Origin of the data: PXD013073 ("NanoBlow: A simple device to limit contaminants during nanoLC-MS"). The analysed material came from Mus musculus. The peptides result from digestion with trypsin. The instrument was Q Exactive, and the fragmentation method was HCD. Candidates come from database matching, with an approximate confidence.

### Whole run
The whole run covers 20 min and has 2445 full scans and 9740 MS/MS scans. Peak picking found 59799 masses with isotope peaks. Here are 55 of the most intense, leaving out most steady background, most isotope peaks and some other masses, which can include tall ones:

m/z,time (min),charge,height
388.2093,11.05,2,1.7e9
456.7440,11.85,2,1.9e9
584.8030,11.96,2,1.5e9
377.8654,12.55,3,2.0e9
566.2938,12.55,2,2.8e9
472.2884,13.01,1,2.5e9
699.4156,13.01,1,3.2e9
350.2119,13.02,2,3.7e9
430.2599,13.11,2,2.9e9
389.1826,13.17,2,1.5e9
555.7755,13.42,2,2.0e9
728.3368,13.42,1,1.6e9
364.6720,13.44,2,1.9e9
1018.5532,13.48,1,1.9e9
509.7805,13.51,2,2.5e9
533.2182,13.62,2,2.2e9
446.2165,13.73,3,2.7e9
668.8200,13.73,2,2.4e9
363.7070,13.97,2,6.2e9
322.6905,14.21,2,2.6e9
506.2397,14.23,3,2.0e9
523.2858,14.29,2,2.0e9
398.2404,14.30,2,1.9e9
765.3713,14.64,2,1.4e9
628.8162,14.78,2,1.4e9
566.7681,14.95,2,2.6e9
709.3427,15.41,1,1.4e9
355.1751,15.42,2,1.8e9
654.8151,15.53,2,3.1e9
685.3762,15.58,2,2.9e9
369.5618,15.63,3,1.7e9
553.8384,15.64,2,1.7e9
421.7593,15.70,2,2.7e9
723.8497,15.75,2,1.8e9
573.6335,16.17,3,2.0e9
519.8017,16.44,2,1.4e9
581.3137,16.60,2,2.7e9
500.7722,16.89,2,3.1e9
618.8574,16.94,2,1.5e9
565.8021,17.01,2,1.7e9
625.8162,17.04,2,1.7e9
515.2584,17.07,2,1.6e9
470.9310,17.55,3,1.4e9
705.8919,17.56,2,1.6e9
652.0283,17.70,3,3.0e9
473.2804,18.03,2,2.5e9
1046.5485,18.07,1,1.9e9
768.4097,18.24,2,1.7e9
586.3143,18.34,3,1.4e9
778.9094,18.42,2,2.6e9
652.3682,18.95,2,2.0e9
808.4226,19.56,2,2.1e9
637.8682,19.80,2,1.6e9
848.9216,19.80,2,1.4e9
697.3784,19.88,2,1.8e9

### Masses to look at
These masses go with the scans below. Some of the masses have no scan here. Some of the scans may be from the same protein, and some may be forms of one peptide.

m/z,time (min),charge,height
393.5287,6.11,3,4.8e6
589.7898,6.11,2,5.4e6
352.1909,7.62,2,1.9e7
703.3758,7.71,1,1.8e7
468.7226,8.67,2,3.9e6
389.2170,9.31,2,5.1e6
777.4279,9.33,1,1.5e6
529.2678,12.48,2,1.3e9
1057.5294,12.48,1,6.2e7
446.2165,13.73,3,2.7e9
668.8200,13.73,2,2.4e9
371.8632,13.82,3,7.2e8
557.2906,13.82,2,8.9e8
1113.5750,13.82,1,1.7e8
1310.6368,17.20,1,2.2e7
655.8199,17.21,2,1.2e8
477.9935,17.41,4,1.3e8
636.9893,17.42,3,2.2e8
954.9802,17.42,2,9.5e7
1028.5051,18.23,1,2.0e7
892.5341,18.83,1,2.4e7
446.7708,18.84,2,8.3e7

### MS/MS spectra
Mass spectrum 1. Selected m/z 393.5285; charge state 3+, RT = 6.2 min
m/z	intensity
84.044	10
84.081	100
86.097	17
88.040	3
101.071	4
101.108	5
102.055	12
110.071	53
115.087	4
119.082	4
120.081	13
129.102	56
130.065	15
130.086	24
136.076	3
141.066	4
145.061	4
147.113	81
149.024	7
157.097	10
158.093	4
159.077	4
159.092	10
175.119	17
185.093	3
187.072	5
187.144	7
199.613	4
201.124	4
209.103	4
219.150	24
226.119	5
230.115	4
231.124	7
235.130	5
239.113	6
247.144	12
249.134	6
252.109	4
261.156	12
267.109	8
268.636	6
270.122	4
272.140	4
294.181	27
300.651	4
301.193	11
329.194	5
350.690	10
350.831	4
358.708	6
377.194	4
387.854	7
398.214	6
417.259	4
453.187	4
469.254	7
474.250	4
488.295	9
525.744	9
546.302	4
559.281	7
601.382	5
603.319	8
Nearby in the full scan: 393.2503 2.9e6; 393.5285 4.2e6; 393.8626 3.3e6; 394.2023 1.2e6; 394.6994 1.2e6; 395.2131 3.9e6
Peak assignments: 147.113 [y1], 261.156 [y2], 398.214 [y3], 199.613 [y3++], 469.254 [y4], 235.130 [y4++], 525.744 [y8++], 350.831 [y8+++], 129.102 [y1-H2O], 130.086 [y1-NH3], 249.134 [b2-NH3], 377.194 [b3-H2O], 101.108 [a1], 387.854 [p-NH3+++], 453.187 [int HEW], 84.044 [immonium E-H2O], 84.081 [immonium K-NH3], 102.055 [immonium E], 110.071 [immonium H], 159.092 [immonium W]
Putative IDs:
  KHEWEAHNK - confident, 99%

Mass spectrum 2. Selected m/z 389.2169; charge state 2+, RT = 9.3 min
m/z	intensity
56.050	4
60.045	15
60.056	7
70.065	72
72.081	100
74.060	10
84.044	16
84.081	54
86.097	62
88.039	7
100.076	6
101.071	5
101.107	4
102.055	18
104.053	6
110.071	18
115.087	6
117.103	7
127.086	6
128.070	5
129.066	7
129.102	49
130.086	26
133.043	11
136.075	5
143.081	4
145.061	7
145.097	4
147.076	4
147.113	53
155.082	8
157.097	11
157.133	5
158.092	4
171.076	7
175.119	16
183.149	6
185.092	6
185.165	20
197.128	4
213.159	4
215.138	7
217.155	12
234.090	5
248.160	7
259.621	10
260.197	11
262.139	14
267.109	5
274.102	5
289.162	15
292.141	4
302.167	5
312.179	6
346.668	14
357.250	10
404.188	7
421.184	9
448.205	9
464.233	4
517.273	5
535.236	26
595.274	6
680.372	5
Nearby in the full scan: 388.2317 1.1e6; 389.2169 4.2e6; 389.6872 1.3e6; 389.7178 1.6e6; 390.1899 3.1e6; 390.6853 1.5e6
Peak assignments: 147.113 [y1], 260.197 [y2], 357.250 [y3], 312.179 [y5++], 680.372 [y6], 155.082 [b2], 292.141 [b3], 421.184 [b4], 259.621 [b5++], 129.102 [y1-H2O], 130.086 [y1-NH3], 127.086 [a2], 70.065 [immonium P], 84.044 [immonium E-H2O], 84.081 [immonium K-NH3], 86.097 [immonium L/I], 101.107 [immonium K], 102.055 [immonium E], 110.071 [immonium H]
Putative IDs:
  PGHEPLK - confident, 98%

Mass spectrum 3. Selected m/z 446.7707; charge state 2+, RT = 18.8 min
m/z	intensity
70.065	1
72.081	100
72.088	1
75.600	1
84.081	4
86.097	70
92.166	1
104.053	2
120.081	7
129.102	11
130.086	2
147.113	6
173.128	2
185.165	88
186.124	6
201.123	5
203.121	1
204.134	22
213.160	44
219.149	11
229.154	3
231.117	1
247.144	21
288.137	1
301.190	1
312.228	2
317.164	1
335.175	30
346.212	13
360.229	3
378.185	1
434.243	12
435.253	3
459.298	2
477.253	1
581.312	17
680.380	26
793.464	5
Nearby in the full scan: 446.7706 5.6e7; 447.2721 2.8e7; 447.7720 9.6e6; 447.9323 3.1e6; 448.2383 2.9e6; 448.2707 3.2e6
Peak assignments: 147.113 [y1], 204.134 [y2], 335.175 [y3], 434.243 [y4], 581.312 [y5], 680.380 [y6], 793.464 [y7], 213.160 [b2], 312.228 [b3], 459.298 [b4], 129.102 [y1-H2O], 130.086 [y1-NH3], 186.124 [y2-H2O], 317.164 [y3-H2O], 185.165 [a2], 203.121 [int VM-CO], 219.149 [int VF-CO], 231.117 [int VM], 247.144 [int VF], 288.137 [int VMG], 346.212 [int VFV], 360.229 [int LVF], 378.185 [int FVM], 477.253 [int VFVM], 72.081 [immonium V], 84.081 [immonium K-NH3], 86.097 [immonium L/I], 104.053 [immonium M], 120.081 [immonium F]
Putative IDs:
  VLVFVMGK - confident, 99%

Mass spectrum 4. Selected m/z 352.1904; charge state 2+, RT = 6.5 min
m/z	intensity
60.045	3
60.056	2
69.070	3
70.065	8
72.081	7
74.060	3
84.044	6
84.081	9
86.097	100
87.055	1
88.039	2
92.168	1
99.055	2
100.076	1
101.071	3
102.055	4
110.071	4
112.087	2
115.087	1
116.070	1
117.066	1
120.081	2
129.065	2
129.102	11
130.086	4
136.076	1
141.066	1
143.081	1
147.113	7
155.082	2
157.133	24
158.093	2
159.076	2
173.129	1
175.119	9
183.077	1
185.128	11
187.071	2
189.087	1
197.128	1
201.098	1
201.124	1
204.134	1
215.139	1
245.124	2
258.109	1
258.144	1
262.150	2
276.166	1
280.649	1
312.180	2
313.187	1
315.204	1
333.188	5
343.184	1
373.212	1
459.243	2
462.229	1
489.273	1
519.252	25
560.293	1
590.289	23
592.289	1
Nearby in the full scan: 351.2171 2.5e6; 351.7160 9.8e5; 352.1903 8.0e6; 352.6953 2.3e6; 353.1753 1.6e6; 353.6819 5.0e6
Peak assignments: 175.119 [y1], 262.150 [y2], 333.188 [y3], 462.229 [y4], 519.252 [y5], 590.289 [y6], 185.128 [b2], 158.093 [y1-NH3], 245.124 [y2-NH3], 157.133 [a2], 343.184 [p-H2O++], 101.071 [int AG-CO], 129.065 [int AG], 141.066 [int AS-H2O], 159.076 [int AS], 187.071 [int GE], 258.109 [int AGE], 60.045 [immonium S], 84.044 [immonium E-H2O], 86.097 [immonium L/I], 102.055 [immonium E], 112.087 [immonium R-NH3]
Putative IDs:
  IAGEASR - confident, 99%

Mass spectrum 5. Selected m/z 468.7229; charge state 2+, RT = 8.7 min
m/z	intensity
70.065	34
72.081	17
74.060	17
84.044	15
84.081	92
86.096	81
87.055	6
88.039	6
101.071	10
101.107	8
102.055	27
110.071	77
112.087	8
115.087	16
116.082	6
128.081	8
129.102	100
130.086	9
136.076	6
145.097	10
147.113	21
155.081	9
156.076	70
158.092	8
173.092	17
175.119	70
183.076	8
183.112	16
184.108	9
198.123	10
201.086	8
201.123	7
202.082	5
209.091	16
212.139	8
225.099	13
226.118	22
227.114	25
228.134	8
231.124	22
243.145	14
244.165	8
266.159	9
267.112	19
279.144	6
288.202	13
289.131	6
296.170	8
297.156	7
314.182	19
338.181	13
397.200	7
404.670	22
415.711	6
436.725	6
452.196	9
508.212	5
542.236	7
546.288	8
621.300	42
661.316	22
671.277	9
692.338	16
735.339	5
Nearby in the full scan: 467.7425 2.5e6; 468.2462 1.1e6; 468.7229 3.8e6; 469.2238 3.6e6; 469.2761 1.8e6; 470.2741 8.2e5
Peak assignments: 156.076 [y1], 227.114 [y2], 542.236 [y4], 671.277 [y5], 404.670 [y6++], 266.159 [b2], 101.107 [a1], 84.044 [immonium E-H2O], 84.081 [immonium K-NH3], 102.055 [immonium E], 110.071 [immonium H]
Putative IDs:
  KHEWEAH - likely, 80%

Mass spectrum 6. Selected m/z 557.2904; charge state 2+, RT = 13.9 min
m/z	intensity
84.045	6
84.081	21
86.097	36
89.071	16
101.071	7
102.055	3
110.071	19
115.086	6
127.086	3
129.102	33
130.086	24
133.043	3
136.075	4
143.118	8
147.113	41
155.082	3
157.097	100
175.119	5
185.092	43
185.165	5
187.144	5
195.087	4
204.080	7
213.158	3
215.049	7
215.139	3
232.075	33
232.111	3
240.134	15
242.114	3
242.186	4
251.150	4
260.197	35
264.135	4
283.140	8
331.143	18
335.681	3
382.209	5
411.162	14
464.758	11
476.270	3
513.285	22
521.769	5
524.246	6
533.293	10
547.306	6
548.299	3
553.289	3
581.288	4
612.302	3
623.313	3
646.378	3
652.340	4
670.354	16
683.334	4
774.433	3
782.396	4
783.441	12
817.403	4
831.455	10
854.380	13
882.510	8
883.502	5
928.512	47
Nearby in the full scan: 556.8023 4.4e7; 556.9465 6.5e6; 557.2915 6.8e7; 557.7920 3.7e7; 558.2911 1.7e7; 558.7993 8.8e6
Peak assignments: 147.113 [y1], 260.197 [y2], 476.270 [y4], 533.293 [y5], 670.354 [y6], 335.681 [y6++], 783.441 [y7], 882.510 [y8], 521.769 [y9++], 232.075 [b2], 331.143 [b3], 581.288 [b5], 854.380 [b8], 129.102 [y1-H2O], 130.086 [y1-NH3], 242.186 [y2-H2O], 652.340 [y6-H2O], 204.080 [a2], 553.289 [a5], 411.162 [int HGTD], 84.081 [immonium K-NH3], 86.097 [immonium L/I], 110.071 [immonium H], 133.043 [immonium C(cam)]
Putative IDs:
  AC[Carbamidomethyl]VIHGTDLK - confident, 99%

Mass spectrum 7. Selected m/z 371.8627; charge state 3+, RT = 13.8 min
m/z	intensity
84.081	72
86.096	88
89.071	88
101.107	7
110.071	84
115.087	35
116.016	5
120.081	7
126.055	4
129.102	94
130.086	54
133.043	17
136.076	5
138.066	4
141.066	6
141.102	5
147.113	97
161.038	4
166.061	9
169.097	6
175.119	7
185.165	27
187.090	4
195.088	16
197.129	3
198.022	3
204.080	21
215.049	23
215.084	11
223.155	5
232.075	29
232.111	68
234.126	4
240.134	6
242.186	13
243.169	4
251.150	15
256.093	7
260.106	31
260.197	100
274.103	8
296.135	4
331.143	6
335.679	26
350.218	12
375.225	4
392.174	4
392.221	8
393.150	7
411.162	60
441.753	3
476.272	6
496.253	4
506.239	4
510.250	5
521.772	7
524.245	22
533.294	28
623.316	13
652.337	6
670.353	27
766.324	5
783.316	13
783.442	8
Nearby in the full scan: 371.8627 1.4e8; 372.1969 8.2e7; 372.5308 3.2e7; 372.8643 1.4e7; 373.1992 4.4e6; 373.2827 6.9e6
Same neutral mass as scan 6, at another charge and at about the same time. Shared peaks include scan 6's y1, y2, y4, y5, y6, y6++, y7 and y9++.
Peak assignments: 147.113 [y1], 260.197 [y2], 375.225 [y3], 476.272 [y4], 533.294 [y5], 670.353 [y6], 335.679 [y6++], 783.442 [y7], 392.221 [y7++], 441.753 [y8++], 521.772 [y9++], 232.075 [b2], 331.143 [b3], 129.102 [y1-H2O], 130.086 [y1-NH3], 242.186 [y2-H2O], 243.169 [y2-NH3], 652.337 [y6-H2O], 204.080 [a2], 195.088 [int HG], 223.155 [int IH-CO], 232.111 [int C[Carbamidomethyl]V-CO], 251.150 [int IH], 256.093 [int GTD-H2O], 260.106 [int C[Carbamidomethyl]V], 274.103 [int GTD], 296.135 [int HGT], 350.218 [int VIH], 411.162 [int HGTD], 510.250 [int C[Carbamidomethyl]VIH], 84.081 [immonium K-NH3], 86.096 [immonium L/I], 101.107 [immonium K], 110.071 [immonium H], 133.043 [immonium C(cam)]
Putative IDs:
  AC[Carbamidomethyl]VIHGTDLK - confident, 99%

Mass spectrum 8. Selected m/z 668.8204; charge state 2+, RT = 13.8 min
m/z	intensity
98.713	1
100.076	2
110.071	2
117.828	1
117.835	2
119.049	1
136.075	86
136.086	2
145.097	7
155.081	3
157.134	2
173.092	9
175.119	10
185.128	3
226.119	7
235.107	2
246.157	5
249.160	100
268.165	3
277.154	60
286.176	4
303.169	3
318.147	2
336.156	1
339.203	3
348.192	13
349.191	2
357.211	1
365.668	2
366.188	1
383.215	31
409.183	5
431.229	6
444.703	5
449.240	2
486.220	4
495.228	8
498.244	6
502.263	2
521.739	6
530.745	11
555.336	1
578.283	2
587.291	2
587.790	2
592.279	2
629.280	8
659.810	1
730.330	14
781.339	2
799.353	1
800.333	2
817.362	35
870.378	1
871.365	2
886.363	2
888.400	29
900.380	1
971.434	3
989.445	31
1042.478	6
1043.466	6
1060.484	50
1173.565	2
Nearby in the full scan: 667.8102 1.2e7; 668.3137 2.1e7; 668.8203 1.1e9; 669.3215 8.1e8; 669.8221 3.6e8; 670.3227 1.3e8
Peak assignments: 175.119 [y1], 246.157 [y2], 383.215 [y3], 498.244 [y4], 629.280 [y5], 730.330 [y6], 365.668 [y6++], 817.362 [y7], 409.183 [y7++], 888.400 [y8], 444.703 [y8++], 989.445 [y9], 495.228 [y9++], 1060.484 [y10], 530.745 [y10++], 1173.565 [y11], 587.291 [y11++], 277.154 [b2], 348.192 [b3], 449.240 [b4], 366.188 [y3-NH3], 799.353 [y7-H2O], 800.333 [y7-NH3], 871.365 [y8-NH3], 971.434 [y9-H2O], 486.220 [y9-H2O++], 1042.478 [y10-H2O], 1043.466 [y10-NH3], 521.739 [y10-H2O++], 578.283 [y11-H2O++], 431.229 [b4-H2O], 502.263 [b5-H2O], 249.160 [a2], 659.810 [p-H2O++], 145.097 [int AT-CO], 155.081 [int AT-H2O], 157.134 [int LA-CO], 173.092 [int AT], 185.128 [int LA], 268.165 [int LAT-H2O], 286.176 [int LAT], 357.211 [int LATA], 110.071 [immonium H], 136.075 [immonium Y], 587.790 [y11++ iso1]
Putative IDs:
  YLATASTMDHAR - confident, 99%

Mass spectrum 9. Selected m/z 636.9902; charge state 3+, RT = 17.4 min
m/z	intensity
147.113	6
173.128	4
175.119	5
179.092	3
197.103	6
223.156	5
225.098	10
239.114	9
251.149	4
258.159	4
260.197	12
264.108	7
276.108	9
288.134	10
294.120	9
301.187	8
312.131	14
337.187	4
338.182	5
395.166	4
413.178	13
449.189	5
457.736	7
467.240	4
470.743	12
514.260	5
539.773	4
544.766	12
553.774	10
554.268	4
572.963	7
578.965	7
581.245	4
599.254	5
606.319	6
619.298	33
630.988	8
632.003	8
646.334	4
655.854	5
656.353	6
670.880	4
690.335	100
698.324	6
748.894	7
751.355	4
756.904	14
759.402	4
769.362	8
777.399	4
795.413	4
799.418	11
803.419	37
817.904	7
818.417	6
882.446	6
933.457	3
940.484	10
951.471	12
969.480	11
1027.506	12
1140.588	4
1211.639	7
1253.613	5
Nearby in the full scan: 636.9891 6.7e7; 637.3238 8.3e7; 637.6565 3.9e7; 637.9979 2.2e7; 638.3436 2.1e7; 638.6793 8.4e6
Peak assignments: 175.119 [y1], 449.189 [y3], 225.098 [y3++], 619.298 [y5], 690.335 [y6], 803.419 [y7], 940.484 [y8], 470.743 [y8++], 1027.506 [y9], 514.260 [y9++], 1140.588 [y10], 1211.639 [y11], 606.319 [y11++], 655.854 [y12++], 748.894 [y13++], 799.418 [y14++], 578.965 [y15+++], 312.131 [b3], 413.178 [b4], 599.254 [b5], 698.324 [b6], 769.362 [b7], 882.446 [b8], 969.480 [b9], 553.774 [b10++], 294.120 [b3-H2O], 395.166 [b4-H2O], 581.245 [b5-H2O], 751.355 [b7-H2O], 951.471 [b9-H2O], 544.766 [b10-H2O++], 630.988 [p-H2O+++], 223.156 [int HI-CO], 239.114 [int HT], 251.149 [int HI], 288.134 [int TW], 338.182 [int LSH], 656.353 [y12++ iso1]
Putative IDs:
  SSHTWVALSHIAGLC[Carbamidomethyl]NR - confident, 99%

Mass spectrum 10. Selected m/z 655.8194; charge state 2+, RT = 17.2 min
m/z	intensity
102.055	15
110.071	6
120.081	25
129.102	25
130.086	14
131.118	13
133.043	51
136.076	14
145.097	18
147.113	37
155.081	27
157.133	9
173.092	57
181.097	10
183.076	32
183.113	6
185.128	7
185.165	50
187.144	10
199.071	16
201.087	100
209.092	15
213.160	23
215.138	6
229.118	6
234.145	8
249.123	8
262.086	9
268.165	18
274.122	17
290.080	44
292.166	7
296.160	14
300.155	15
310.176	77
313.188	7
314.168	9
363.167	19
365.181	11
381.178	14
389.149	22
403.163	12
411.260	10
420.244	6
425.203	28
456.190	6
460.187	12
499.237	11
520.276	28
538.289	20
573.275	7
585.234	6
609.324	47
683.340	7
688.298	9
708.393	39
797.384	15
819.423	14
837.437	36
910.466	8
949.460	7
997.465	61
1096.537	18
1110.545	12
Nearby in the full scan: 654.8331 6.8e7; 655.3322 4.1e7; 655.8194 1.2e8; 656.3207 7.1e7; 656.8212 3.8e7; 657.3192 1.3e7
Peak assignments: 147.113 [y1], 310.176 [y2], 425.203 [y3], 538.289 [y4], 609.324 [y5], 708.393 [y6], 837.437 [y7], 997.465 [y8], 499.237 [y8++], 1110.545 [y9], 201.087 [b2], 314.168 [b3], 129.102 [y1-H2O], 130.086 [y1-NH3], 292.166 [y2-H2O], 520.276 [y4-H2O], 819.423 [y7-H2O], 183.076 [b2-H2O], 296.160 [b3-H2O], 456.190 [b4-H2O], 585.234 [b5-H2O], 102.055 [a1], 173.092 [a2], 157.133 [int AI-CO], 185.128 [int AI], 229.118 [int EV], 262.086 [int C[Carbamidomethyl]E-CO], 274.122 [int IC[Carbamidomethyl]], 290.080 [int C[Carbamidomethyl]E], 300.155 [int EVA], 389.149 [int C[Carbamidomethyl]EV], 403.163 [int IC[Carbamidomethyl]E], 460.187 [int C[Carbamidomethyl]EVA], 133.043 [immonium C(cam)], 136.076 [immonium Y]
Putative IDs:
  EAIC[Carbamidomethyl]EVALDYK - confident, 99%

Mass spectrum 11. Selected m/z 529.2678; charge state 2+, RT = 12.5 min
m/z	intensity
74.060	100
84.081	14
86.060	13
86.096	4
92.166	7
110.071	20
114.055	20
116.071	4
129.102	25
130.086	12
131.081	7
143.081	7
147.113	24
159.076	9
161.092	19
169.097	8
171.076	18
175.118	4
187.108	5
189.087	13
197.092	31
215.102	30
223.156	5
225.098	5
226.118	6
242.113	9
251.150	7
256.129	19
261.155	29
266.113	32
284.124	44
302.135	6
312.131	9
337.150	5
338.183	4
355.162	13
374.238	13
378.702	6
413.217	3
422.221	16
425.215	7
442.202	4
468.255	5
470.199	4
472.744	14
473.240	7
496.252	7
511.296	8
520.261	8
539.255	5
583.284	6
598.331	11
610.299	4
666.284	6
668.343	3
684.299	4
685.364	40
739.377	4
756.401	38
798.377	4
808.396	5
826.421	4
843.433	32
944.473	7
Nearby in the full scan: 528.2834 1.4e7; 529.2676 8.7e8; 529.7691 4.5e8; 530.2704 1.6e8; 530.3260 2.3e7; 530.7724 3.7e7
Peak assignments: 147.113 [y1], 261.155 [y2], 374.238 [y3], 511.296 [y4], 598.331 [y5], 685.364 [y6], 756.401 [y7], 378.702 [y7++], 843.433 [y8], 422.221 [y8++], 944.473 [y9], 472.744 [y9++], 114.055 [b1], 215.102 [b2], 302.135 [b3], 684.299 [b7], 129.102 [y1-H2O], 130.086 [y1-NH3], 668.343 [y6-NH3], 739.377 [y7-NH3], 413.217 [y8-H2O++], 197.092 [b2-H2O], 284.124 [b3-H2O], 355.162 [b4-H2O], 666.284 [b7-H2O], 86.060 [a1], 187.108 [a2], 520.261 [p-H2O++], 131.081 [int SA-CO], 159.076 [int SA], 161.092 [int TS-CO], 171.076 [int TS-H2O], 189.087 [int TS], 223.156 [int HL-CO], 225.098 [int SH], 251.150 [int HL], 312.131 [int SSH], 338.183 [int SHL], 425.215 [int SSHL], 74.060 [immonium T], 84.081 [immonium K-NH3], 86.096 [immonium L/I], 110.071 [immonium H]
Putative IDs:
  [Acetyl]-ATSASSHLNK - confident, 99%

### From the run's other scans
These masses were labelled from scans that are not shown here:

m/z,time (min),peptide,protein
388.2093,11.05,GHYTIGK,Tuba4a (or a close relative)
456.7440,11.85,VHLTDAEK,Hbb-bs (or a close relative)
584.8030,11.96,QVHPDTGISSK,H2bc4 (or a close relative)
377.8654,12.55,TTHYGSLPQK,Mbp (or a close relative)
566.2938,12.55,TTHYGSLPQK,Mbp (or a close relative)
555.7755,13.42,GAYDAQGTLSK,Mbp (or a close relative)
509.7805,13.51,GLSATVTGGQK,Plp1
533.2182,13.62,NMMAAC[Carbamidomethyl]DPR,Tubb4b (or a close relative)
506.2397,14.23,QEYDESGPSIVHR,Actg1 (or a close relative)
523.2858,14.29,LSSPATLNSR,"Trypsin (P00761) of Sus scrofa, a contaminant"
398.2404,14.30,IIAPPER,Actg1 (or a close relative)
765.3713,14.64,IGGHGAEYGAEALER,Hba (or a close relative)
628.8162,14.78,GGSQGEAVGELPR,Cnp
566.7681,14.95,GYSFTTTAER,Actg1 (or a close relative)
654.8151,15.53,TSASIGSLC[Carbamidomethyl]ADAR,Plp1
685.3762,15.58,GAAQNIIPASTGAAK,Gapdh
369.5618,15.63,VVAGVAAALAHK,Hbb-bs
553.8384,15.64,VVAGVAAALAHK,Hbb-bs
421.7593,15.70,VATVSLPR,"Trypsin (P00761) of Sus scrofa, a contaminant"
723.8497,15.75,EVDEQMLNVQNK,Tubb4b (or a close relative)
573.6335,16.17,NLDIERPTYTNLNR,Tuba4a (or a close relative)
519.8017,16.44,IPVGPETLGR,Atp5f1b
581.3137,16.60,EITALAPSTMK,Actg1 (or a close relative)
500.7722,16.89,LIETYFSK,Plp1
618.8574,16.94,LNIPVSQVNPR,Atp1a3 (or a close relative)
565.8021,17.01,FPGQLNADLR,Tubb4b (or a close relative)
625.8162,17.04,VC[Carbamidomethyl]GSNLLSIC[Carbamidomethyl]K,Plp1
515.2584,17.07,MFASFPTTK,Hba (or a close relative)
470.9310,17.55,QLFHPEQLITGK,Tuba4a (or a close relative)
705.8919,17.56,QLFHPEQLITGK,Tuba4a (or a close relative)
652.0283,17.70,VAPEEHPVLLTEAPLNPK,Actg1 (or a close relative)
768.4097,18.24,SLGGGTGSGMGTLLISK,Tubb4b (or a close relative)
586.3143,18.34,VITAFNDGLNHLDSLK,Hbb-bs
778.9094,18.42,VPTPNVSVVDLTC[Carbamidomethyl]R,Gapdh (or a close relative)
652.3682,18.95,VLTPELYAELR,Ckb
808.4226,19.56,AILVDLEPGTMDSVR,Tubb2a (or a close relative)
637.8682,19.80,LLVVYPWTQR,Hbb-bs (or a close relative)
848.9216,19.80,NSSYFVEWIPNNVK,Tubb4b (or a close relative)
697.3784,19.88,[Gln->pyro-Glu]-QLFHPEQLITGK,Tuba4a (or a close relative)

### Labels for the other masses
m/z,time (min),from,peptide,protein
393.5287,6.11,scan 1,KHEWEAHNK,Sptbn1
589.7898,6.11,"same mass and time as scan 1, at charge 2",KHEWEAHNK,Sptbn1
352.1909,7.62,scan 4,IAGEASR,H2bc4 (or a close relative)
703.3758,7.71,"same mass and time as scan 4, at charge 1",IAGEASR,H2bc4 (or a close relative)
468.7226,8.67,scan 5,KHEWEAH (uncertain),"Sptbn1, if the peptide is right"
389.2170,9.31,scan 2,PGHEPLK,Ndufc2
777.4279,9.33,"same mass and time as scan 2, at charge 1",PGHEPLK,Ndufc2
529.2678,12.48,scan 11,[Acetyl]-ATSASSHLNK,Glul
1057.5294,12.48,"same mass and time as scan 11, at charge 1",[Acetyl]-ATSASSHLNK,Glul
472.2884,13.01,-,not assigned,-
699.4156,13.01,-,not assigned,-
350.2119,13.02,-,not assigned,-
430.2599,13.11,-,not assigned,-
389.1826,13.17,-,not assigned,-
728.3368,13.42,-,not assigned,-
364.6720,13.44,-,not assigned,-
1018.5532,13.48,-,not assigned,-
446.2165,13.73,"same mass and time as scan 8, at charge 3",YLATASTMDHAR,Mbp (or a close relative)
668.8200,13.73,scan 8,YLATASTMDHAR,Mbp (or a close relative)
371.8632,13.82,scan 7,AC[Carbamidomethyl]VIHGTDLK,Atp1a3
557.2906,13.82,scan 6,AC[Carbamidomethyl]VIHGTDLK,Atp1a3
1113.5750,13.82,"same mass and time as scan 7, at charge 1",AC[Carbamidomethyl]VIHGTDLK,Atp1a3
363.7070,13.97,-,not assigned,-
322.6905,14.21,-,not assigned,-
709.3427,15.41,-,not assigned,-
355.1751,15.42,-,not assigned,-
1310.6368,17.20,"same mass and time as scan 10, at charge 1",EAIC[Carbamidomethyl]EVALDYK,Sptbn1
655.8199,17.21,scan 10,EAIC[Carbamidomethyl]EVALDYK,Sptbn1
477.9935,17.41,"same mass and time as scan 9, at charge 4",SSHTWVALSHIAGLC[Carbamidomethyl]NR,Atp1a3
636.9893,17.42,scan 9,SSHTWVALSHIAGLC[Carbamidomethyl]NR,Atp1a3
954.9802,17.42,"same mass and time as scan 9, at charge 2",SSHTWVALSHIAGLC[Carbamidomethyl]NR,Atp1a3
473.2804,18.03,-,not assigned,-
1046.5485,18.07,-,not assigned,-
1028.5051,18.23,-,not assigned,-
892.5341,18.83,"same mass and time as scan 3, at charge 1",VLVFVMGK,Pfn2
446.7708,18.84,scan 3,VLVFVMGK,Pfn2

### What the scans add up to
- Scans 1 and 10: 2 peptides of Spectrin beta chain, non-erythrocytic 1 (Sptbn1, Q62261). These scans cover residues 2206-2214 and 2258-2268 of its 2363 residues. Scan 5 may belong here too.
- Scans 6, 7 and 9: 2 peptides of Sodium/potassium-transporting ATPase subunit alpha-3 (Atp1a3, Q6PIC6). These scans cover residues 404-420 and 652-661 of its 1013 residues.